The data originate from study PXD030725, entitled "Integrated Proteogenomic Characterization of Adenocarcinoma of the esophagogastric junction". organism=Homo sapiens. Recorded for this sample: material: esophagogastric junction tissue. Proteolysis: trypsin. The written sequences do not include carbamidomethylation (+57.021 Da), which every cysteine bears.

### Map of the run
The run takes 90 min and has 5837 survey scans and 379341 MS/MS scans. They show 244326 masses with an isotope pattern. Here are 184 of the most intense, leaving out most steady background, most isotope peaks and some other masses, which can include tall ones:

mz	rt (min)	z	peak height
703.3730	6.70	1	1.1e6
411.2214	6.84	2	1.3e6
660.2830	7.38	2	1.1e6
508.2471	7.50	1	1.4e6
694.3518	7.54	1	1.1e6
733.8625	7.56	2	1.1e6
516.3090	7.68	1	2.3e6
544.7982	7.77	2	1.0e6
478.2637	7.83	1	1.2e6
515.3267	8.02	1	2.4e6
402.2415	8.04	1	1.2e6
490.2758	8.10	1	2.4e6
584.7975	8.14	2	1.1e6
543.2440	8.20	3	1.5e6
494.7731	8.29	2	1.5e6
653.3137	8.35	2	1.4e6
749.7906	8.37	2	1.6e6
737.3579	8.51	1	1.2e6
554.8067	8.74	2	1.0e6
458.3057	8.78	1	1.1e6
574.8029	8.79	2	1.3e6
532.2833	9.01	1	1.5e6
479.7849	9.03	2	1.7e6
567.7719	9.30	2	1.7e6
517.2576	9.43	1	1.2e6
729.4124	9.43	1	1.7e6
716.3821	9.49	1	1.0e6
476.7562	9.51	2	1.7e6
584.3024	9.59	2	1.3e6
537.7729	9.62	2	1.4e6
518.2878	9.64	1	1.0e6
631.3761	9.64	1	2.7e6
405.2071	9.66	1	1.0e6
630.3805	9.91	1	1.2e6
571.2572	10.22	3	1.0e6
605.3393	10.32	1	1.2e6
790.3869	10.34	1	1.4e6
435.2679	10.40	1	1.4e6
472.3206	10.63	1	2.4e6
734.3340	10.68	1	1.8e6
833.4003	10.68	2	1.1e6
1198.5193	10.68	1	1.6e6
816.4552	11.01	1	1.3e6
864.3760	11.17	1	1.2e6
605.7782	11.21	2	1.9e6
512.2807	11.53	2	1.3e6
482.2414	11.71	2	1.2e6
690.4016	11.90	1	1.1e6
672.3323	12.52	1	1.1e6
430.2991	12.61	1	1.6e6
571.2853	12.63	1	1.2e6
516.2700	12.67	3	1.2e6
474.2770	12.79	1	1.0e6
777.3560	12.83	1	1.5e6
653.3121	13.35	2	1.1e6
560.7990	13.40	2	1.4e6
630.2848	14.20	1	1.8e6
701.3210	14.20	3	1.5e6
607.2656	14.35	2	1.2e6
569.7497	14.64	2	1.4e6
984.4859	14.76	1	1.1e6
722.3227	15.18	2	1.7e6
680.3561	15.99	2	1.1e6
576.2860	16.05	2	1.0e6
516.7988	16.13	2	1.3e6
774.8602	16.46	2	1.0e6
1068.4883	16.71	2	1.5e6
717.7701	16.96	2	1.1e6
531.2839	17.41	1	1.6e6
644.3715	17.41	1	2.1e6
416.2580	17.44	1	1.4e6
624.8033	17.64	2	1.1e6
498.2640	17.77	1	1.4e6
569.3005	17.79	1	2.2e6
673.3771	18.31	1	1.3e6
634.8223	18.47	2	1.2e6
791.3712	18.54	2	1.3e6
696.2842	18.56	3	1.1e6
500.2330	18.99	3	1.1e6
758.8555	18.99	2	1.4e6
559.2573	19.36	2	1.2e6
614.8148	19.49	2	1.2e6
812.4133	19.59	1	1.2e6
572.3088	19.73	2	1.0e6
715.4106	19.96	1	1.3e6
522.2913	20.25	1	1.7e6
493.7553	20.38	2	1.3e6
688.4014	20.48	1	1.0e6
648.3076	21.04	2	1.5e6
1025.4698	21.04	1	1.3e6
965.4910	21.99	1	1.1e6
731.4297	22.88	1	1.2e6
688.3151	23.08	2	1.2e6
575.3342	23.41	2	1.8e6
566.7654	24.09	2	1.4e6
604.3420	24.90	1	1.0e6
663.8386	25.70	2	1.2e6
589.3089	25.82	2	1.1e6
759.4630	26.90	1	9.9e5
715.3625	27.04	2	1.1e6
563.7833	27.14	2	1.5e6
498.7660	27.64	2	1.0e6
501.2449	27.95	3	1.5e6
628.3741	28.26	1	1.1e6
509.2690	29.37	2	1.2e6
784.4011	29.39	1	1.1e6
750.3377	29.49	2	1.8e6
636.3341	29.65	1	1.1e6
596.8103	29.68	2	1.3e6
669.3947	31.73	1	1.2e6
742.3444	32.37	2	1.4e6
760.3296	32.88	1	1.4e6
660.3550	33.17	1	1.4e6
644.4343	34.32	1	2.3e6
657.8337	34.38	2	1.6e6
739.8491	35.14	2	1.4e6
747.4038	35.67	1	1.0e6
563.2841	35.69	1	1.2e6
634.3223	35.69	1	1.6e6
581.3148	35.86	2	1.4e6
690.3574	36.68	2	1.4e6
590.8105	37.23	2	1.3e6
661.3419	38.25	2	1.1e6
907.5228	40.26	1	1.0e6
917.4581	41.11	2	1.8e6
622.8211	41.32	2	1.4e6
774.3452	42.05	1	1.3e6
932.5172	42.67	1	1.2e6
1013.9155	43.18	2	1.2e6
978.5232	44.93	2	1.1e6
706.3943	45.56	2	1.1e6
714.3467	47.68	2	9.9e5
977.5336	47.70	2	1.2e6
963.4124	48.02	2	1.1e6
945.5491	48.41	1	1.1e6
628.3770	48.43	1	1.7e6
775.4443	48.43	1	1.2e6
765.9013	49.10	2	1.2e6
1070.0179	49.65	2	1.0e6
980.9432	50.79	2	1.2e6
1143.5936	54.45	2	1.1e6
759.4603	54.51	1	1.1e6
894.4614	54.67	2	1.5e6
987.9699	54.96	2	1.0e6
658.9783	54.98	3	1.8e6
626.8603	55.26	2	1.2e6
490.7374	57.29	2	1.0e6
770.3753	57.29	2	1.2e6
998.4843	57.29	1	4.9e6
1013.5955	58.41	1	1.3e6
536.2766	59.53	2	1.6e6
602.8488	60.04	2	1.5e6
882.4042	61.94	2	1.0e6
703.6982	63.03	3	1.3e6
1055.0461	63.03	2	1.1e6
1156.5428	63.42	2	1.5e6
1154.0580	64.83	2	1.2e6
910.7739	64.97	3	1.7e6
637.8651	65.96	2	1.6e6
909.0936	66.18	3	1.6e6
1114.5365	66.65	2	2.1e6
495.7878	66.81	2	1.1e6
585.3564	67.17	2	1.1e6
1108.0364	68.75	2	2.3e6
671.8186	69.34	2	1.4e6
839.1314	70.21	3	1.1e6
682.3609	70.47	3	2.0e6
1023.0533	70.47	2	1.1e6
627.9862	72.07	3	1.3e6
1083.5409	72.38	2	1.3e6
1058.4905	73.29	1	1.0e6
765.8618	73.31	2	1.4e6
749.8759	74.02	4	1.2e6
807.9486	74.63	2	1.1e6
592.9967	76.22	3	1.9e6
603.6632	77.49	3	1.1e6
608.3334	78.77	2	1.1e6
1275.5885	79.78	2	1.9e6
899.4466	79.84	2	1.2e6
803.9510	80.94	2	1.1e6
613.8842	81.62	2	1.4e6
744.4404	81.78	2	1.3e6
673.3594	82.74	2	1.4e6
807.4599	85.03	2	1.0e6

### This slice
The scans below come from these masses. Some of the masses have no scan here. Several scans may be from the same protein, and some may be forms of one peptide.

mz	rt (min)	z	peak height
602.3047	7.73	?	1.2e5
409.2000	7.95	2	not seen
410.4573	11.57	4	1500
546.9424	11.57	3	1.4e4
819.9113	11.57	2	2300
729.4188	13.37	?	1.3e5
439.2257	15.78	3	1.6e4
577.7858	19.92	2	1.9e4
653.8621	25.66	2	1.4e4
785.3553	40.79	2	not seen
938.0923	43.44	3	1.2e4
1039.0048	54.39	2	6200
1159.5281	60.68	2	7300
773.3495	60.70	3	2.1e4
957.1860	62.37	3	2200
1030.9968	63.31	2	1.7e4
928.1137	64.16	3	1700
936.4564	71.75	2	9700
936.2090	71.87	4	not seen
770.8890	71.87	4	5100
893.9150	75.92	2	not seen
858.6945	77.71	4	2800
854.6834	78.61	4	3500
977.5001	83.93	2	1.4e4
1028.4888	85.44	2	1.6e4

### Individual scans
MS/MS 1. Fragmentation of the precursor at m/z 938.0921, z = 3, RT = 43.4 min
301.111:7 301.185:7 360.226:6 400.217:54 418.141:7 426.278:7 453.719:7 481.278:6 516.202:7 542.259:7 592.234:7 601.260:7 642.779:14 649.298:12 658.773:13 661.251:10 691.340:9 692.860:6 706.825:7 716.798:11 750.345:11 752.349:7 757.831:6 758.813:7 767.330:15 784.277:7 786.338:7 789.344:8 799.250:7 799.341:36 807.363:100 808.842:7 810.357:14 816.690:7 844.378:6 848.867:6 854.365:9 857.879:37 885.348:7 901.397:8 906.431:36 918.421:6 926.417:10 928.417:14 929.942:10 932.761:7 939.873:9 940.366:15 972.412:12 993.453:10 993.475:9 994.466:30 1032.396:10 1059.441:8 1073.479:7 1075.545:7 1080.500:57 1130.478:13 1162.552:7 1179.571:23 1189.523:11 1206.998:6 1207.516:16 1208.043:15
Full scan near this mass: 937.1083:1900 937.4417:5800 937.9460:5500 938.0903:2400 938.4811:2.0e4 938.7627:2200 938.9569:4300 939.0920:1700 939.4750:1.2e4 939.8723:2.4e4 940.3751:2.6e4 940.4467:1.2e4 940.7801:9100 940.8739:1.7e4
Potential peptides:
  SAGLAPDCEASATAETTVSSVGTCE(me)AAGK - 0.25
  SAGLAPDCEASATAETTVSSVGTCEAAGK(me) - 0.05
Protein: Adenosine 5'-monophosphoramidase HINT3 (HINT3, Q9NQE9), if the peptide is right
Ions assigned, assuming the first: 807.363 = y8, 1080.500 = y11, 400.217 = b5, 906.431 = y9, 1179.571 = y12, 1130.478 = b12, 972.412 = b10, 649.298 = y6, 750.345 = y7, 993.475 = y10, 691.340 = y14^2+, 1059.441 = b11, 789.344 = y8-H2O, 1162.552 = y12-NH3, 453.719 = y9^2+

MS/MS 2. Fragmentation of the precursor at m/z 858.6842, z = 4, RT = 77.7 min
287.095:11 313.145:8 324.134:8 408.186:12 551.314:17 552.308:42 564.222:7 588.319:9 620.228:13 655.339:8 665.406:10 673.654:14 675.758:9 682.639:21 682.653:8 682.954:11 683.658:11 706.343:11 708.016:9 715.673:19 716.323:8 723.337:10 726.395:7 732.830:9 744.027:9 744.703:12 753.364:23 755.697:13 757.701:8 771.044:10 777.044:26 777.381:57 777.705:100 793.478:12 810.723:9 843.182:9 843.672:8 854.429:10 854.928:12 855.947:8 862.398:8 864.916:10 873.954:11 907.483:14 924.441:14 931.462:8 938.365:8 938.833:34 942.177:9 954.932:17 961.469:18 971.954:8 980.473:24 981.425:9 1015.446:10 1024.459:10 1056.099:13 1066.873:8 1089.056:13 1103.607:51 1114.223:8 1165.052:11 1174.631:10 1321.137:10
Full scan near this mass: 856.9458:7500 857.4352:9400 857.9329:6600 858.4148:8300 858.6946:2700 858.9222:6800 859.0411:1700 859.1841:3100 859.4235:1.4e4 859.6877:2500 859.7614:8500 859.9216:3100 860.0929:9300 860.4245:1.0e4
Potential peptides:
  MGFHM(ox)PPFCSISHLHLHVLAPVDQLGFLSK - 0.75
  M(ox)GFHMPPFCSISHLHLHVLAPVDQLGFLSK - 0.15
Protein: Adenosine 5'-monophosphoramidase HINT3 (HINT3, Q9NQE9)
Ions assigned, assuming the first: 777.381 = b20^3+ M+1, 1103.607 = y10, 552.308 = y10^2+, 777.044 = b20^3+, 753.364 = b19^3+, 715.673 = b18^3+, 551.314 = y5, 954.932 = b16^2+, 907.483 = y8, 620.228 = b5, 1056.099 = y19^2+, 1165.052 = b20^2+, 854.429 = prec-NH3^4+, 1174.631 = y11, 682.653 = b17^3+, 1066.873 = b28^3+

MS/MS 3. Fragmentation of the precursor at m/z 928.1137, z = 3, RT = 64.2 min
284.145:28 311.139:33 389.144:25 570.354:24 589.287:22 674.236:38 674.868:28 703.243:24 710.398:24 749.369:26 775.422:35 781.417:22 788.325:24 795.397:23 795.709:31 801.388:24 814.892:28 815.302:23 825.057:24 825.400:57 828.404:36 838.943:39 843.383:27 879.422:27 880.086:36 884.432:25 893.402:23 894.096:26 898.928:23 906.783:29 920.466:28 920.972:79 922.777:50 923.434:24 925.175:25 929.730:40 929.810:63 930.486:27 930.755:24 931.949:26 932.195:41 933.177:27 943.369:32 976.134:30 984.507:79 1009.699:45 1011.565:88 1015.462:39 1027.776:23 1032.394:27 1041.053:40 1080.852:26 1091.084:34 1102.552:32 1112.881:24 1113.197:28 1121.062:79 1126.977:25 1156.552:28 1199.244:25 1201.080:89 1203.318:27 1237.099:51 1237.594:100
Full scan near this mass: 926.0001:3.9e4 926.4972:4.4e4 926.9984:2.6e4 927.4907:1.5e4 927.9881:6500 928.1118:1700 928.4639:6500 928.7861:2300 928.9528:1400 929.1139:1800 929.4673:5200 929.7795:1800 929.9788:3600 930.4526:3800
Potential peptides:
  FYACCLQYQEALSHPLALHLNPH - 0.90
Protein: Nuclear pore complex protein Nup160 (NUP160, Q12769)
Ions assigned: 1201.080 = y20^2+, 1011.565 = y9, 984.507 = y17^2+, 1121.062 = y19^2+, 1041.053 = y18^2+, 838.943 = y15^2+, 311.139 = b2, 943.369 = b7, 674.868 = y12^2+, 920.466 = y16^2+, 710.398 = y13^2+

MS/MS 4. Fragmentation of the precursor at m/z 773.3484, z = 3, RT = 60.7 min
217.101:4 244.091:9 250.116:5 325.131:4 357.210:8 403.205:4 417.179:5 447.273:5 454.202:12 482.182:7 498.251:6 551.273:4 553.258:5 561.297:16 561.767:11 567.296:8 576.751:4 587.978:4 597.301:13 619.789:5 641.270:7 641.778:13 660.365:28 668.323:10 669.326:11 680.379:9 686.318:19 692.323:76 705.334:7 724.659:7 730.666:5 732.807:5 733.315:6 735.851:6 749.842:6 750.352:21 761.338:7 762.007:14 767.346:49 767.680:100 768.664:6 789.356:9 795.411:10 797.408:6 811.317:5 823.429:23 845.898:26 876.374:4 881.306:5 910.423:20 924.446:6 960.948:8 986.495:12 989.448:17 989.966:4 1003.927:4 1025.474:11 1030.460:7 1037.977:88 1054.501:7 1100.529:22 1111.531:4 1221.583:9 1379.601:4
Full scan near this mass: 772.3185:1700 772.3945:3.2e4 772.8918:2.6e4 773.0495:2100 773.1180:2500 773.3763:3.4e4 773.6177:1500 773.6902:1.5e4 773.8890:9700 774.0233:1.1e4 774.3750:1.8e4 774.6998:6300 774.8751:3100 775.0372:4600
Potential peptides:
  QDPGTELLHCENEDLICFK - 0.99
Protein: Adenosine 5'-monophosphoramidase HINT3 (HINT3, Q9NQE9)
Ions assigned: 767.680 = prec-NH3^3+, 1037.977 = y17^2+, 692.323 = y17^3+, 767.346 = prec-H2O^3+, 845.898 = y13^2+, 910.423 = y14^2+, 989.448 = y16^2+, 795.411 = y6, 680.379 = y5, 789.356 = y12^2+, 244.091 = b2, 567.296 = y4, 960.948 = y15^2+, 482.182 = b5-NH3, 733.315 = y11^2+ M+1, 924.446 = y7, 498.251 = internal-PGTEL, 732.807 = y11^2+, 811.317 = b14-NH3^2+, 730.666 = y18^3+, 876.374 = b15^2+, 1003.927 = b17-H2O^2+

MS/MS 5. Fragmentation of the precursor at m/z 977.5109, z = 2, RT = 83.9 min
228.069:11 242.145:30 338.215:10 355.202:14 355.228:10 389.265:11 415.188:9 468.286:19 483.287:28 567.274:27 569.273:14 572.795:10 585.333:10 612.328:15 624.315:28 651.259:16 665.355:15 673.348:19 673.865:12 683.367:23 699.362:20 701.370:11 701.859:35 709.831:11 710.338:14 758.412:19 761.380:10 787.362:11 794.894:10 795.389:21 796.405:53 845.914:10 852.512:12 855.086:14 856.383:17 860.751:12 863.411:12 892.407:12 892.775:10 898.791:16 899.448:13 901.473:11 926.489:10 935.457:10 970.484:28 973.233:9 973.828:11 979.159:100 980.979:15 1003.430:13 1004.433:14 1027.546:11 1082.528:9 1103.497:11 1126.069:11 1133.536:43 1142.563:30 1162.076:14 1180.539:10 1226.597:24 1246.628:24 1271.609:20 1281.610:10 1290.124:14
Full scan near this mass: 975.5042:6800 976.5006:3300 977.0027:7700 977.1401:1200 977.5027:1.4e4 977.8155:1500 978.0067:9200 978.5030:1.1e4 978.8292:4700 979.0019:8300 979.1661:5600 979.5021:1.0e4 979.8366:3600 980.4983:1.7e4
Potential peptides:
  GLQLLVDLVTSMDHQER - 0.60
Protein: 1-phosphatidylinositol 4,5-bisphosphate phosphodiesterase delta-4 (PLCD4, Q9BRC7), if the peptide is right
Ions assigned: 569.273 = y4, 1004.433 = y8 M+1, 1003.430 = y8, 852.512 = b8, 415.188 = y3-NH3

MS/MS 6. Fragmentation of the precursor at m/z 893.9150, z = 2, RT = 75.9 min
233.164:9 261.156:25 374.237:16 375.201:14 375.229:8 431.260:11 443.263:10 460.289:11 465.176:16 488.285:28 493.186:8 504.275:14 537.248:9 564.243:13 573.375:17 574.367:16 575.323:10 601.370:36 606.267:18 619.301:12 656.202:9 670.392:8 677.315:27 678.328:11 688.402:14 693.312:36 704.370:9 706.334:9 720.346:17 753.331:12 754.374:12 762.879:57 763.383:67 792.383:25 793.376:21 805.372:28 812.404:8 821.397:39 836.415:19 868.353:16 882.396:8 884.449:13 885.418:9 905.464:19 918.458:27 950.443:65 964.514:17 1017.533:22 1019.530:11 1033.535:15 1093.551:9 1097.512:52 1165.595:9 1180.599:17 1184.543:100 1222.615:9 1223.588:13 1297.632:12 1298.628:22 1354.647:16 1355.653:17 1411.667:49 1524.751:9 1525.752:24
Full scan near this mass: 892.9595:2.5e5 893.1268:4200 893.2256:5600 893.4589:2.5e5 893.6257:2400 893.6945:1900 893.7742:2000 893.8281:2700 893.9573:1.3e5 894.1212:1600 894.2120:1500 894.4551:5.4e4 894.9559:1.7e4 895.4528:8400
Potential peptides:
  GQFCIFQLVSTESNR via the M+1 peak - 0.60
Protein: Nuclear pore complex protein Nup160 (NUP160, Q12769), if the peptide is right
Ions assigned: 693.312 = y6, 792.383 = y7, 905.464 = y8, 606.267 = b5, 1180.599 = b10, 1033.535 = y9, 753.331 = b6, 1093.551 = b9, 493.186 = b4

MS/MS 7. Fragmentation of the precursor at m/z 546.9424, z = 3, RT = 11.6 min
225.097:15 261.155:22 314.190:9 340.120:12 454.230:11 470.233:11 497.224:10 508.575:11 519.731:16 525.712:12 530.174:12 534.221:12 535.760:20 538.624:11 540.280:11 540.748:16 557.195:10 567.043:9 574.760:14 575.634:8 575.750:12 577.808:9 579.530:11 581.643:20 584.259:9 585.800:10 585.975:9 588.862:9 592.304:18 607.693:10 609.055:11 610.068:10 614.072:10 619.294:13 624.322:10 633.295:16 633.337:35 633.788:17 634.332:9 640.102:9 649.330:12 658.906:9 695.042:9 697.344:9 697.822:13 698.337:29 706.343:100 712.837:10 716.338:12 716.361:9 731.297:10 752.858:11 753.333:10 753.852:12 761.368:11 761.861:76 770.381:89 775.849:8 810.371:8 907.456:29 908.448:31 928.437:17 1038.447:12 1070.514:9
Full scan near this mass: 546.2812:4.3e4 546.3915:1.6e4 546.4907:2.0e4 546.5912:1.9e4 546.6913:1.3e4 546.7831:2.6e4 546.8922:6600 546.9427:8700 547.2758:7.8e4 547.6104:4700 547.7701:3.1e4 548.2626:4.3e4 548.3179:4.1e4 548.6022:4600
Potential peptides:
  VQNNLYHHCVINK - 0.99
Protein: Nuclear pore complex protein Nup160 (NUP160, Q12769)
Ions assigned: 706.343 = y11^2+, 770.381 = y12^2+, 761.861 = y12-NH3^2+, 633.337 = y5, 907.456 = y7, 261.155 = y2, 535.760 = y8^2+, 592.304 = y9^2+, 633.295 = b10^2+, 574.760 = b9-H2O^2+, 534.221 = internal-HHCV, 649.330 = y10^2+, 470.233 = internal-QNNL, 454.230 = y7^2+, 1070.514 = y8

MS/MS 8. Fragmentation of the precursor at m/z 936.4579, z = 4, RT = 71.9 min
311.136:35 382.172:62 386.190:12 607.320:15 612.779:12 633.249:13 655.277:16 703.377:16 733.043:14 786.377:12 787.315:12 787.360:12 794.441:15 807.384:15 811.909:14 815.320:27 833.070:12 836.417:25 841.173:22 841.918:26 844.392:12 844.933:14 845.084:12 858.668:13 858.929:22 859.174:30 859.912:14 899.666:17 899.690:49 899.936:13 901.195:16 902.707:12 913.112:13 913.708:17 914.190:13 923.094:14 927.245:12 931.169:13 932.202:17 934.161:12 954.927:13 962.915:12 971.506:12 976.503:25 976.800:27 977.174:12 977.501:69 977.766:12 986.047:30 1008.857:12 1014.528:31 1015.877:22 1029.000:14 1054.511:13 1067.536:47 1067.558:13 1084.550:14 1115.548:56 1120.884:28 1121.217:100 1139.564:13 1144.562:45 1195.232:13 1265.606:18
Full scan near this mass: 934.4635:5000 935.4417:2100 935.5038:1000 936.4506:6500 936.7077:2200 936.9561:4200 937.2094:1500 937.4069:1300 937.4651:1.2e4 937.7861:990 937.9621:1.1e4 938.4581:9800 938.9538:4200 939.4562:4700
Potential peptides:
  FYACCLQYQEALSHPLALHLNPHTNMVCLLK via the M+1 peak - 0.25
Protein: Nuclear pore complex protein Nup160 (NUP160, Q12769), if the peptide is right
Ions assigned: 1121.217 = y28^3+ M+1, 382.172 = b3, 1115.548 = y9, 1067.536 = y27^3+, 1144.562 = y29^3+, 311.136 = b2, 986.047 = y17^2+, 1120.884 = y28^3+, 815.320 = b6, 976.503 = y25^3+, 1265.606 = b21^2+, 703.377 = y18^3+, 858.668 = y29^4+

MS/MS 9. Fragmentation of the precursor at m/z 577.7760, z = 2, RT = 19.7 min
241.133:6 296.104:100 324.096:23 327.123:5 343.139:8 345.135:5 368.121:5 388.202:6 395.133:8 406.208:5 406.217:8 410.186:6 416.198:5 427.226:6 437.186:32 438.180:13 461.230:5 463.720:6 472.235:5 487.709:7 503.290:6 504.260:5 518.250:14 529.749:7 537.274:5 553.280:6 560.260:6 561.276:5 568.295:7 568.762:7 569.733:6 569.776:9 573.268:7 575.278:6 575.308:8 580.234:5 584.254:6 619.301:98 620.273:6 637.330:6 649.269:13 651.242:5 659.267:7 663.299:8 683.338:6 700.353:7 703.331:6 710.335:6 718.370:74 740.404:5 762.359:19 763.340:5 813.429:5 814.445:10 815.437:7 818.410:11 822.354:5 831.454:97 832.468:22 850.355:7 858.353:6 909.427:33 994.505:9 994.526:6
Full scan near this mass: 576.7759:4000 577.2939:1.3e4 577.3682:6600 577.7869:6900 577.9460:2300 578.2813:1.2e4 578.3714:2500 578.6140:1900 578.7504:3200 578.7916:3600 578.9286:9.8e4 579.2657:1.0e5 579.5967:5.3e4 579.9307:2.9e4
Potential peptides:
  CYLVTGEGQK - 0.99
Protein: Nuclear pore complex protein Nup160 (NUP160, Q12769)
Ions assigned: 296.104 = a2, 619.301 = y6, 831.454 = y8, 718.370 = y7, 437.186 = b3, 324.096 = b2, 518.250 = y5, 814.445 = y8-NH3, 568.762 = prec-H2O^2+, 700.353 = y7-H2O, 994.526 = y9, 813.429 = y8-H2O, 461.230 = y4

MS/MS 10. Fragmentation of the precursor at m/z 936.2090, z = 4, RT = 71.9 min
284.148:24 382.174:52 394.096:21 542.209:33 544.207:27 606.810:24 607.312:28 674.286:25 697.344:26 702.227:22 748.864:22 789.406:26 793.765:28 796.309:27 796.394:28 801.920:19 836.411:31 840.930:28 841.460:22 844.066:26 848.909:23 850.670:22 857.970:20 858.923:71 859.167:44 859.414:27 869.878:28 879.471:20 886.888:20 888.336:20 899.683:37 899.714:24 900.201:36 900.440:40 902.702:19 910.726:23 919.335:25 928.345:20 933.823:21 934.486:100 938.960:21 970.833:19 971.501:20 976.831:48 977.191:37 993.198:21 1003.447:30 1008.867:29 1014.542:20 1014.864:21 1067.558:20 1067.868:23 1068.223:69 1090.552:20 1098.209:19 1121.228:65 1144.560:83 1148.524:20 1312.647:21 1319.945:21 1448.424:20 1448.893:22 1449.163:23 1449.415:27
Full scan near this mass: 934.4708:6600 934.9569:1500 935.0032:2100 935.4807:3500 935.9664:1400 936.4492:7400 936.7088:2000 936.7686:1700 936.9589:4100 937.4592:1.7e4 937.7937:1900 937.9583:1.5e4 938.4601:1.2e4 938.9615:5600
Potential peptides:
  FYACCLQYQEALSHPLALHLNPHTNMVCLLK - 0.90
Protein: Nuclear pore complex protein Nup160 (NUP160, Q12769)
Ions assigned: 1144.560 = y29^3+, 382.174 = b3, 542.209 = b4, 607.312 = y10^2+ M+1, 793.765 = y21^3+, 844.066 = b21^3+, 606.810 = y10^2+, 702.227 = b5, 933.823 = y24^3+, 879.471 = y23^3+, 1067.558 = y27^3+

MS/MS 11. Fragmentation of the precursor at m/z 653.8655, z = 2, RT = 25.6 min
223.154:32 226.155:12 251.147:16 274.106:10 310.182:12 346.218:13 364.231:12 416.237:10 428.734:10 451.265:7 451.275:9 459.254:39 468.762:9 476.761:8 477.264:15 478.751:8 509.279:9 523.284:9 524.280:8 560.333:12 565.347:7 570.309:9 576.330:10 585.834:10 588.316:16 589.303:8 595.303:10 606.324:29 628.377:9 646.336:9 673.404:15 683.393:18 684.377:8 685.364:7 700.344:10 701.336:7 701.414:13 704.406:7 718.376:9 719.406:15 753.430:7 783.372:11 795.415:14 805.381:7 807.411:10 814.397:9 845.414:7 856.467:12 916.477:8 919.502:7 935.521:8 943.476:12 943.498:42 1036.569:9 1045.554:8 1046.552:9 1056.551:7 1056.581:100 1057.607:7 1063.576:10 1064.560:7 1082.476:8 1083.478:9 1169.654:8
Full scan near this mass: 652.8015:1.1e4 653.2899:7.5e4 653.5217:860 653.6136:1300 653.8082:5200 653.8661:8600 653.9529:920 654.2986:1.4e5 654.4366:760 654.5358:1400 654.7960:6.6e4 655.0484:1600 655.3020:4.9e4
Potential peptides:
  HIISHLFSQPK - 0.99
Protein: Nuclear pore complex protein Nup160 (NUP160, Q12769)
Ions assigned: 1056.581 = y9, 943.498 = y8, 459.254 = y4, 223.154 = a2, 606.324 = y5, 683.393 = b6-H2O, 251.147 = b2, 588.316 = b5, 719.406 = y6, 346.218 = b3-H2O, 701.414 = b6, 364.231 = b3, 560.333 = a5, 856.467 = y7, 226.155 = y2-H2O, 428.734 = y7^2+, 576.330 = y10-H2O^2+, 1063.576 = b9, 523.284 = b9-H2O^2+, 1046.552 = b9-NH3, 570.309 = b5-H2O, 589.303 = y5-NH3, 1045.554 = b9-H2O, 935.521 = b8, 1169.654 = y10, 451.265 = b4

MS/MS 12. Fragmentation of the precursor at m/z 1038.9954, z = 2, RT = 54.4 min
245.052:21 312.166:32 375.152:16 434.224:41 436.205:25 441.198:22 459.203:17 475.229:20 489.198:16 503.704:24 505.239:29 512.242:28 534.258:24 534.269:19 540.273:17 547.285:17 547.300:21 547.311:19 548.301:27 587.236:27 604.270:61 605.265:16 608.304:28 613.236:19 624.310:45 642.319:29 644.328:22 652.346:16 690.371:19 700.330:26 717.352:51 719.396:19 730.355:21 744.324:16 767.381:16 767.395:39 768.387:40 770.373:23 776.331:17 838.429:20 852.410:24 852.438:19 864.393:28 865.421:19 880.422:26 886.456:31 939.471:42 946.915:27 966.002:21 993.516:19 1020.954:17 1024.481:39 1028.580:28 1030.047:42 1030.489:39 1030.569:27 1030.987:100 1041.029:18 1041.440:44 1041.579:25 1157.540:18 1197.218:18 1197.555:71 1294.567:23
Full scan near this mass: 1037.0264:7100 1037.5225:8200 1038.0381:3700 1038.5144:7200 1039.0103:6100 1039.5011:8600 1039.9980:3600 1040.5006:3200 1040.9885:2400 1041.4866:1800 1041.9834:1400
Potential peptides:
  M(ox)NLTQLYGSNTAGYIVCR - 0.99
Protein: Nuclear pore complex protein Nup160 (NUP160, Q12769)
Ions assigned: 1197.555 = y11, 604.270 = b5, 717.352 = b6, 939.471 = y8, 434.224 = y3, 1030.489 = prec-NH3^2+, 1024.481 = b9, 880.422 = b7, 700.330 = b6-NH3, 547.300 = y4, 838.429 = y7, 540.273 = b5-CH4SO, 767.381 = y6

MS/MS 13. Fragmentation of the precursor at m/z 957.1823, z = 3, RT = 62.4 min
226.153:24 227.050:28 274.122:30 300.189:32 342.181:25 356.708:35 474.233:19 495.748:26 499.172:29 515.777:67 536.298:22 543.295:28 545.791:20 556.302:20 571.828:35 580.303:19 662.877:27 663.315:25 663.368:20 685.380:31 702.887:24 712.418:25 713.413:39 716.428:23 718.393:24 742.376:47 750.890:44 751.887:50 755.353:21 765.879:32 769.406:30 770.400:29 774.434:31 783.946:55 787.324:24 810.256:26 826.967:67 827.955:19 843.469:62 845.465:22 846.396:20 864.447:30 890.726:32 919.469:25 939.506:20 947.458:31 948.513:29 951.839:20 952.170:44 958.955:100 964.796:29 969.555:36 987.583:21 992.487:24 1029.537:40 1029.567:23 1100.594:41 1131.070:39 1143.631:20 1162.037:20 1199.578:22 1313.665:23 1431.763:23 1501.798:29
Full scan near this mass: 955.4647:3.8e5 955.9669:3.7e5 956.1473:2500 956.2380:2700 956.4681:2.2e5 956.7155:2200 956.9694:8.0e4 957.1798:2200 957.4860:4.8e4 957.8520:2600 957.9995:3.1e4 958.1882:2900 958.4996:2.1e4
Potential peptides:
  LIRPEYAWIVQPVSGAVYDRPGASPK - 0.90
Protein: Nuclear pore complex protein Nup160 (NUP160, Q12769)
Ions assigned: 826.967 = b14^2+, 843.469 = b7, 742.376 = y15-NH3^2+, 750.890 = y15^2+, 1029.537 = b8, 1131.070 = y21^2+, 356.708 = y7^2+, 571.828 = b9^2+, 685.380 = b11^2+, 774.434 = b13-H2O^2+, 864.447 = y17^2+, 495.748 = y9^2+, 712.418 = y7, 226.153 = y2-H2O, 1313.665 = y24-NH3^2+, 556.302 = y6

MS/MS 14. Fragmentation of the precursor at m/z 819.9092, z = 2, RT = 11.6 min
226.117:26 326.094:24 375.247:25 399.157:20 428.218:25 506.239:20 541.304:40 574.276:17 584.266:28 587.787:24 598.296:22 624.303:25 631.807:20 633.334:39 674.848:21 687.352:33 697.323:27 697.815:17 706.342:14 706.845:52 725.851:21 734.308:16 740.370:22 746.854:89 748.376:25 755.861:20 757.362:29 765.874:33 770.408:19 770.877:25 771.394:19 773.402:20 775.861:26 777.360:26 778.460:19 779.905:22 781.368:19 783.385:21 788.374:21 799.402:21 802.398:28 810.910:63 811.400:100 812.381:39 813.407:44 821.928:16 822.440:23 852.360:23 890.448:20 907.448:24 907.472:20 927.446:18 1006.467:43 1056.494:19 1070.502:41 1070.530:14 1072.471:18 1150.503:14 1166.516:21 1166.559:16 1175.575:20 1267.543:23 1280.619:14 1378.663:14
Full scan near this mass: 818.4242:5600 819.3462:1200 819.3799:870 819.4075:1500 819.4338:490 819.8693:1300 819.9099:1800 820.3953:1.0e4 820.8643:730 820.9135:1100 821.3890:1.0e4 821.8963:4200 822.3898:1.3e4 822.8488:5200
Same neutral mass as scan 7, in a different charge state and at about the same time. Shared peaks include that scan's y5, y7, y8 and y11^2+.
Potential peptides:
  VQNNLYHHCVINK - 0.99
Protein: Nuclear pore complex protein Nup160 (NUP160, Q12769)
Ions assigned: 811.400 = prec-NH3^2+, 746.854 = b12^2+, 810.910 = prec-H2O^2+, 1006.467 = b8, 633.334 = y5, 907.448 = y7, 1166.516 = b9, 770.408 = y6, 1166.559 = y9-NH3, 706.342 = y11^2+, 1280.619 = y10-NH3, 1378.663 = b11, 1070.530 = y8

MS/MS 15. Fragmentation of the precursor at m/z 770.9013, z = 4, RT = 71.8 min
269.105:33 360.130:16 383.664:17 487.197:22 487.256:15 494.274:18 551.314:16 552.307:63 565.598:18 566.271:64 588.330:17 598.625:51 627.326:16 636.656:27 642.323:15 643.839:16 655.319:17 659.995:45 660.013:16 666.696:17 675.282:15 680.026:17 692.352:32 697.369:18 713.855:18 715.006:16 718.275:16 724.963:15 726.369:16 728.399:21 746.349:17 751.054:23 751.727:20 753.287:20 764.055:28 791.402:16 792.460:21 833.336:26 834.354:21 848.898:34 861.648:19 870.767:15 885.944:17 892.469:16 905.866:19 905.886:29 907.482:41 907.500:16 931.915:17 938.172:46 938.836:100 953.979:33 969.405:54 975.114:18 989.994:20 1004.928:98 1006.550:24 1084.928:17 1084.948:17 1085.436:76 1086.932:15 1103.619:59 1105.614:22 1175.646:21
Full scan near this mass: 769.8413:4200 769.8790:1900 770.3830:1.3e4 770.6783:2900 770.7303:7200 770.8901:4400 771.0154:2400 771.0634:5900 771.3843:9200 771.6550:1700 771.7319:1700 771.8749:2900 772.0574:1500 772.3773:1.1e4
Potential peptides:
  HMPPFCSISHLHLHVLAPVDQLGFLSK - 0.90
Protein: Adenosine 5'-monophosphoramidase HINT3 (HINT3, Q9NQE9)
Ions assigned: 552.307 = y10^2+, 1103.619 = y10, 598.625 = b15^3+, 938.172 = y25^3+, 659.995 = b17^3+, 907.482 = y8, 269.105 = b2, 953.979 = b16^2+, 692.352 = b18^3+, 1006.550 = y9, 792.460 = y7, 565.598 = b14^3+, 551.314 = y5

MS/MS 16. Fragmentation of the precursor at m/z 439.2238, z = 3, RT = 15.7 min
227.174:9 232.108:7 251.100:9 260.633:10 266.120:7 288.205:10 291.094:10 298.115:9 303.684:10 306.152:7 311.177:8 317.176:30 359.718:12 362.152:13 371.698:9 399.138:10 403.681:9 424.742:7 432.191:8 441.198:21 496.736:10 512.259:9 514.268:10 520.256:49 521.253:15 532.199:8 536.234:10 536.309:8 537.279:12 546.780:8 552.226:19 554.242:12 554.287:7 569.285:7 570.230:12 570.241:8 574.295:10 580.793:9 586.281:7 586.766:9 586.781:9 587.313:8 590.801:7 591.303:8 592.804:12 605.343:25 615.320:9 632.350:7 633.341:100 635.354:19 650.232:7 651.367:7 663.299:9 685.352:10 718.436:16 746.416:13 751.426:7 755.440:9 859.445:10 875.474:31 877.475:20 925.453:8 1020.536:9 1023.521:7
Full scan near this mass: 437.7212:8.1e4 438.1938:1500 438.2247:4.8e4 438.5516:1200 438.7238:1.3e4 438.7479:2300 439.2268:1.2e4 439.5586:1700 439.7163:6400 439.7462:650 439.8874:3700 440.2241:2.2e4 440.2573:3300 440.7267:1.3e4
Potential peptides: none found

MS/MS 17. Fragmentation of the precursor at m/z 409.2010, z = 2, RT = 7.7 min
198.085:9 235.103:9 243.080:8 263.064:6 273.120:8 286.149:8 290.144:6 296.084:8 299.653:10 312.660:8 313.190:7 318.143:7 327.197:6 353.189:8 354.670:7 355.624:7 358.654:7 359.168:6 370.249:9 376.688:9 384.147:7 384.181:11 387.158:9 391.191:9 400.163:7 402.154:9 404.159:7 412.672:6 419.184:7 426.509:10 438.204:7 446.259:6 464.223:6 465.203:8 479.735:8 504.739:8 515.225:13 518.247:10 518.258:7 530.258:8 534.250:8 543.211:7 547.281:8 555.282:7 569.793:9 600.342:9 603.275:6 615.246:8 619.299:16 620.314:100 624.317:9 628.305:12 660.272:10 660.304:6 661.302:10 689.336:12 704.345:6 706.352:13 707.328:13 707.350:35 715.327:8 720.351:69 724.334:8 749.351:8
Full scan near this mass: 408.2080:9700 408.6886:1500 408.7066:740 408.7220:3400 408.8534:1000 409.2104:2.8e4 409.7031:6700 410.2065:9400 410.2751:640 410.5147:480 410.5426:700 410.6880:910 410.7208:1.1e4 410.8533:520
Potential peptides:
  QS(-h2o)SVMQR - 0.70
Protein: Nuclear pore complex protein Nup160 (NUP160, Q12769), if the peptide is right
Ions assigned: 620.314 = y5, 515.225 = b5, 689.336 = y6, 384.181 = b4, 198.085 = b2, 286.149 = y2-NH3, 318.143 = internal-SVM

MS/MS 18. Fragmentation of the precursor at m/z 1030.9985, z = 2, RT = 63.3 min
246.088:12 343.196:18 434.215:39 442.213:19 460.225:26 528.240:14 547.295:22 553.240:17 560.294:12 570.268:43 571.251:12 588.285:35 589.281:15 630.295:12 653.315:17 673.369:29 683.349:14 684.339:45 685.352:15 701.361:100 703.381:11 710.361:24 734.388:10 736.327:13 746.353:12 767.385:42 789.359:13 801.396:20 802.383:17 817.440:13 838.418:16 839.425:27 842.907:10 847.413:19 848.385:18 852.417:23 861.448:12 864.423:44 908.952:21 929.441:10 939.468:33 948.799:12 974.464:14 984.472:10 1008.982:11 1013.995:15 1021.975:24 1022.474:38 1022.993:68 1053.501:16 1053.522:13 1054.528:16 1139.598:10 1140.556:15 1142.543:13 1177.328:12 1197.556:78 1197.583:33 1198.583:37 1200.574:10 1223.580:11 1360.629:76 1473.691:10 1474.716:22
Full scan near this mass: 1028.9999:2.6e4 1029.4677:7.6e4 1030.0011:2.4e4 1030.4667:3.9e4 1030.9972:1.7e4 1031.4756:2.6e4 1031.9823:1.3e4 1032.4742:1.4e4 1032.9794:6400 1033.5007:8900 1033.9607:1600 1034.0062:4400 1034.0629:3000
Relative to scan 12, the neutral mass is about 15.99 Da lighter. The peaks in common include scan 12's y3, y4, y6, y7, y8 and y11. Shifted by that mass: that scan's b5 to 588.285, b6 to 701.361, b7 to 864.423.
Potential peptides:
  MNLTQLYGSNTAGYIVCR - 0.99
Protein: Nuclear pore complex protein Nup160 (NUP160, Q12769)
Ions assigned: 701.361 = b6, 1197.556 = y11, 1360.629 = y12, 684.339 = b6-NH3, 864.423 = b7, 570.268 = b5-H2O, 767.385 = y6, 434.215 = y3, 1022.474 = prec-NH3^2+, 588.285 = b5, 939.468 = y8, 673.369 = a6, 460.225 = b4, 710.361 = y5, 1021.975 = prec-H2O^2+, 547.295 = y4, 801.396 = y14^2+, 442.213 = b4-H2O, 847.413 = b7-NH3, 343.196 = internal-LTQ, 1054.528 = y9 M+1, 838.418 = y7, 1140.556 = y10, 683.349 = b6-H2O, 1053.522 = y9, 571.251 = b5-NH3, 246.088 = b2, 1223.580 = b11, 842.907 = y15-H2O^2+, 1473.691 = y13

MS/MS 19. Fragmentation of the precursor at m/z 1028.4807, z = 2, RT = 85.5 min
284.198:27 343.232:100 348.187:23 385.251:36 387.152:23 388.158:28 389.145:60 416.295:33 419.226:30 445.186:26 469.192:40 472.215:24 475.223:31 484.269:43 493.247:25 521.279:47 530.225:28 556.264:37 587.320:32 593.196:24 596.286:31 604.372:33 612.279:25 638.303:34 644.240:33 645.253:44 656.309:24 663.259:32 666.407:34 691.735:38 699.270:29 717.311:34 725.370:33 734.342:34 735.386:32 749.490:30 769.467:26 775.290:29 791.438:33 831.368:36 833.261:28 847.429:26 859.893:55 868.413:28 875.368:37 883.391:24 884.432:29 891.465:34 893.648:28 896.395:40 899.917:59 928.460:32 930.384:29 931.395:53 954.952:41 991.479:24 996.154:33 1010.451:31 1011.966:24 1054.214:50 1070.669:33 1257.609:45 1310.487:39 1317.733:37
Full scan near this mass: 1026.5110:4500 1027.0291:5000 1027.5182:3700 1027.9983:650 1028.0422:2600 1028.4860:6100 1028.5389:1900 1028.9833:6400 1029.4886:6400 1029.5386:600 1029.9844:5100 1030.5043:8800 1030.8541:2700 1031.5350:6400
Potential peptides:
  EQMCLMVADMLEYVPVK - 0.60
Protein: Nuclear pore complex protein Nup160 (NUP160, Q12769), if the peptide is right
Ions assigned: 343.232 = y3, 389.145 = b3, 899.917 = y15^2+, 954.952 = y16-H2O^2+, 775.290 = b6-H2O

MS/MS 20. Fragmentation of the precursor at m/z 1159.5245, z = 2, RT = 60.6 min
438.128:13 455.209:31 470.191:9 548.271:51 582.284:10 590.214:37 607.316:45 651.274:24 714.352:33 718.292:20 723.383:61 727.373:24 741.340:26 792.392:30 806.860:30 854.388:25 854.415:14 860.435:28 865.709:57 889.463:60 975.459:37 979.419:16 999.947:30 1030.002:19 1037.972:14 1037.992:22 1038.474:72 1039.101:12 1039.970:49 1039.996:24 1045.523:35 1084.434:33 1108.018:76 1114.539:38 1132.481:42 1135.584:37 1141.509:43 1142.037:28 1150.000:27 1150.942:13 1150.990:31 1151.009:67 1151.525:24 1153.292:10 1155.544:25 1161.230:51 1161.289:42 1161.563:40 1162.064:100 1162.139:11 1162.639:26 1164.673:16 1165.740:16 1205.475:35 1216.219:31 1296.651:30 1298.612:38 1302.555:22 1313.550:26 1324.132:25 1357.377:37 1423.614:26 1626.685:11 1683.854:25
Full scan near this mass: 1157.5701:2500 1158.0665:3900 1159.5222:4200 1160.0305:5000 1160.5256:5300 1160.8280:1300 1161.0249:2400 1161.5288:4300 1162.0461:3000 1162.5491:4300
Potential peptides:
  QDPGTELLHCENEDLICFK - 0.90
Protein: Adenosine 5'-monophosphoramidase HINT3 (HINT3, Q9NQE9)
Ions assigned: 1038.474 = y8, 1151.009 = prec-NH3^2+, 741.340 = b7, 1151.525 = b10, 1037.992 = y17^2+, 854.415 = b8

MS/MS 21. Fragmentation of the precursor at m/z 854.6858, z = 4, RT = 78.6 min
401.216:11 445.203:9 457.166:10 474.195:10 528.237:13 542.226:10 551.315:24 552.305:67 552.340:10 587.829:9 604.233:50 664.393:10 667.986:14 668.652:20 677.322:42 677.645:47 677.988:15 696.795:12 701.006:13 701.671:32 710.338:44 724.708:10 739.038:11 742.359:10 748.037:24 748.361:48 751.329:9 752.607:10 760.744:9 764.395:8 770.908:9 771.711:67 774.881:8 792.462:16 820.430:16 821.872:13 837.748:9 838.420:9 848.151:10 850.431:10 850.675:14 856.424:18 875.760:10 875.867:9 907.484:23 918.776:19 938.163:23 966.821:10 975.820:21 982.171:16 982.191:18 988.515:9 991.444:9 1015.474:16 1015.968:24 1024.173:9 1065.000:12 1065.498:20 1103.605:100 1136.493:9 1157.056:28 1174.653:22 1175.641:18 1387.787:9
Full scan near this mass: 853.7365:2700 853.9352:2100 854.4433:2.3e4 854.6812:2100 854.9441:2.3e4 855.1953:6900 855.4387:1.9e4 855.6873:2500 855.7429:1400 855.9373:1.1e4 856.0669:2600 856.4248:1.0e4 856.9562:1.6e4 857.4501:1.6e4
Against scan 15, the neutral mass is about 335.14 Da heavier. Shared peaks include that scan's y5, y7, y8, y10, y10^2+ and y25^3+. Shifted by that mass, divided by the ion's charge: scan 15's b2 to 604.233 (b5 here), b14^3+ to 677.322 (b17^3+ here), b15^3+ to 710.338 (b18^3+ here), b17^3+ to 771.711 (b20^3+ here).
Potential peptides:
  MGFHMPPFCSISHLHLHVLAPVDQLGFLSK - 0.90
Protein: Adenosine 5'-monophosphoramidase HINT3 (HINT3, Q9NQE9)
Ions assigned: 1103.605 = y10, 552.305 = y10^2+, 771.711 = b20^3+, 604.233 = b5, 710.338 = b18^3+, 677.322 = b17^3+, 1157.056 = b20^2+, 551.315 = y5, 1015.968 = b17^2+ M+1, 748.037 = b19^3+, 938.163 = y25^3+, 907.484 = y8, 1174.653 = y11, 1065.498 = b18^2+ M+1, 1015.474 = b17^2+, 792.462 = y7, 850.675 = prec-NH3^4+ M+1, 821.872 = b14^2+, 1065.000 = b18^2+, 696.795 = b12^2+, 850.431 = prec-NH3^4+, 664.393 = y6, 587.829 = y11^2+

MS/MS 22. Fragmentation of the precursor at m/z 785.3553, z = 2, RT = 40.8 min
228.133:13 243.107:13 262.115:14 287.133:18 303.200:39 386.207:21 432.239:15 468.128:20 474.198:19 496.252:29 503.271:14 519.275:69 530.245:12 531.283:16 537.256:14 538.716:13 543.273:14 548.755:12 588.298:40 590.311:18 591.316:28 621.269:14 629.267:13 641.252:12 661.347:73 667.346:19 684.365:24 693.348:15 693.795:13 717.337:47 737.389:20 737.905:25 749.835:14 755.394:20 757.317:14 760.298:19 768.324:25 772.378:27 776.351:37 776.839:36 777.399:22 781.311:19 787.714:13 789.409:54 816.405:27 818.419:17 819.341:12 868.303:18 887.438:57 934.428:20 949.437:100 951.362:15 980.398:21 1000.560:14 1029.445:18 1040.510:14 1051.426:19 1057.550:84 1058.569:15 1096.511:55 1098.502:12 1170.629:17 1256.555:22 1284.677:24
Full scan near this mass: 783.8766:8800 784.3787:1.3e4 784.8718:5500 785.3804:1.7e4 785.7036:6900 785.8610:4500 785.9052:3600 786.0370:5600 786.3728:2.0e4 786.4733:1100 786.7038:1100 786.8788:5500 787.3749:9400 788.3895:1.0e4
Potential peptides:
  ALECFCQAASEVGK - 0.99
Protein: Nuclear pore complex protein Nup160 (NUP160, Q12769)
Ions assigned: 949.437 = y9, 661.347 = y7, 519.275 = y5, 1096.511 = y10, 789.409 = y8, 303.200 = y3, 776.351 = prec-H2O^2+, 776.839 = prec-NH3^2+, 772.378 = y8-NH3, 1256.555 = y11, 980.398 = b8, 386.207 = y8-H2O^2+, 781.311 = b6, 474.198 = b4, 1051.426 = b9, 590.311 = y6, 432.239 = y4, 749.835 = y13^2+, 621.269 = b5, 548.755 = y10^2+
Apparently also in the isolation window: GAGTGGLGLAVEGPSEAK [z=2] - 287.133 = b4, 588.298 = y6, 684.365 = b9, 717.337 = y7, 816.405 = y8, 887.438 = y9, 1057.550 = y11, 1170.629 = y12, 1284.677 = y14

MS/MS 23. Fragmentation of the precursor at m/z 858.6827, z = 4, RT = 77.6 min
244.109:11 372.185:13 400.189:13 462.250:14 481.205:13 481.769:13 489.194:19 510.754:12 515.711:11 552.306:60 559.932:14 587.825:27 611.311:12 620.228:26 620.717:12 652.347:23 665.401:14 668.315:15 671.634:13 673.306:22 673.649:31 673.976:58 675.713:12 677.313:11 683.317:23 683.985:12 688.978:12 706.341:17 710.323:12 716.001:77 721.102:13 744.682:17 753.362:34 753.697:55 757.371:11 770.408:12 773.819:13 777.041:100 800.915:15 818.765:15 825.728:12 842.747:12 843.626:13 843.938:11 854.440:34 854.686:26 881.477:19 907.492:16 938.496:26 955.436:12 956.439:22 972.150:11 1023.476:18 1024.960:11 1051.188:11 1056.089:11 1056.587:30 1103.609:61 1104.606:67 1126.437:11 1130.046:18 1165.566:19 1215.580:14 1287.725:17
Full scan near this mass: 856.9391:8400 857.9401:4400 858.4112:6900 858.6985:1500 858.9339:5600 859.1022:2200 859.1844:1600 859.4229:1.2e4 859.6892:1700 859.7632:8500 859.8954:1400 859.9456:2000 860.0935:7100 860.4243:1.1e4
Relative to scan 21, the neutral mass is about 15.99 Da heavier. Shared peaks include that scan's y8, y10, y10^2+ and y11^2+. Moved by the same mass, divided by the ion's charge: that scan's b5 to 620.228, b17^2+ to 1023.476, b19^3+ to 753.362, b20^3+ to 777.041.
Potential peptides:
  M(ox)GFHMPPFCSISHLHLHVLAPVDQLGFLSK - 0.65
  MGFHM(ox)PPFCSISHLHLHVLAPVDQLGFLSK - 0.25
Protein: Adenosine 5'-monophosphoramidase HINT3 (HINT3, Q9NQE9)
Ions assigned, assuming the first: 777.041 = b20^3+, 1104.606 = y10 M+1, 1103.609 = y10, 552.306 = y10^2+, 753.697 = b19^3+ M+1, 753.362 = b19^3+, 587.825 = y11^2+, 620.228 = b5, 489.194 = b4, 1023.476 = b17^2+, 1287.725 = y12, 907.492 = y8, 481.205 = b8^2+, 1056.089 = y19^2+

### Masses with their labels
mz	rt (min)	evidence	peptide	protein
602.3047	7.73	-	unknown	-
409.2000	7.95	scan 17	QS(-h2o)SVMQR (uncertain)	NUP160, if the peptide is right
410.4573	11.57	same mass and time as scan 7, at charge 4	VQNNLYHHCVINK	NUP160
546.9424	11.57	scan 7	VQNNLYHHCVINK	NUP160
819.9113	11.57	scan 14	VQNNLYHHCVINK	NUP160
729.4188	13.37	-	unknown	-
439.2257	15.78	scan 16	unknown	-
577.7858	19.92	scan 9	CYLVTGEGQK	NUP160
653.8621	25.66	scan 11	HIISHLFSQPK	NUP160
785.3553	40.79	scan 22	ALECFCQAASEVGK	NUP160
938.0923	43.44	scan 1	SAGLAPDCEASATAETTVSSVGTCE(me)AAGK (only a guess)	HINT3, if the peptide is right
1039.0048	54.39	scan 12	M(ox)NLTQLYGSNTAGYIVCR	NUP160
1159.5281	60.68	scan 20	QDPGTELLHCENEDLICFK	HINT3
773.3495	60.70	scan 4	QDPGTELLHCENEDLICFK	HINT3
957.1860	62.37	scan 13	LIRPEYAWIVQPVSGAVYDRPGASPK	NUP160
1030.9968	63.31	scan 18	MNLTQLYGSNTAGYIVCR	NUP160
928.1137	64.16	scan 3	FYACCLQYQEALSHPLALHLNPH	NUP160
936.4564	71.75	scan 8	FYACCLQYQEALSHPLALHLNPHTNMVCLLK via the M+1 peak (only a guess)	NUP160, if the peptide is right
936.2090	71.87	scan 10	FYACCLQYQEALSHPLALHLNPHTNMVCLLK	NUP160
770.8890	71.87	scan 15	HMPPFCSISHLHLHVLAPVDQLGFLSK	HINT3
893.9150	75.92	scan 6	GQFCIFQLVSTESNR via the M+1 peak (uncertain)	NUP160, if the peptide is right
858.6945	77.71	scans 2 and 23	MGFHM(ox)PPFCSISHLHLHVLAPVDQLGFLSK (site uncertain)	HINT3
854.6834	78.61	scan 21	MGFHMPPFCSISHLHLHVLAPVDQLGFLSK	HINT3
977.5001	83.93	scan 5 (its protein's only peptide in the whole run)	GLQLLVDLVTSMDHQER (uncertain)	PLCD4, if the peptide is right (rests on one peptide)
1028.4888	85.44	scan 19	EQMCLMVADMLEYVPVK (uncertain)	NUP160, if the peptide is right

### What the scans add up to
- Scans 2, 4, 15, 20, 21 and 23: 3 peptides of Adenosine 5'-monophosphoramidase HINT3 (HINT3, Q9NQE9). These scans cover residues 57-75 and 131-160 of its 182 residues. Scan 1 may belong here too.
- Scans 3, 7, 9, 10, 11, 12, 13, 14, 18 and 22: 8 peptides of Nuclear pore complex protein Nup160 (NUP160, Q12769). These scans cover residues 531-561, 701-718, 834-844, 916-939, 1134-1159 and 1301-1313 of its 1436 residues. Scans 6, 8, 17 and 19 may belong here too.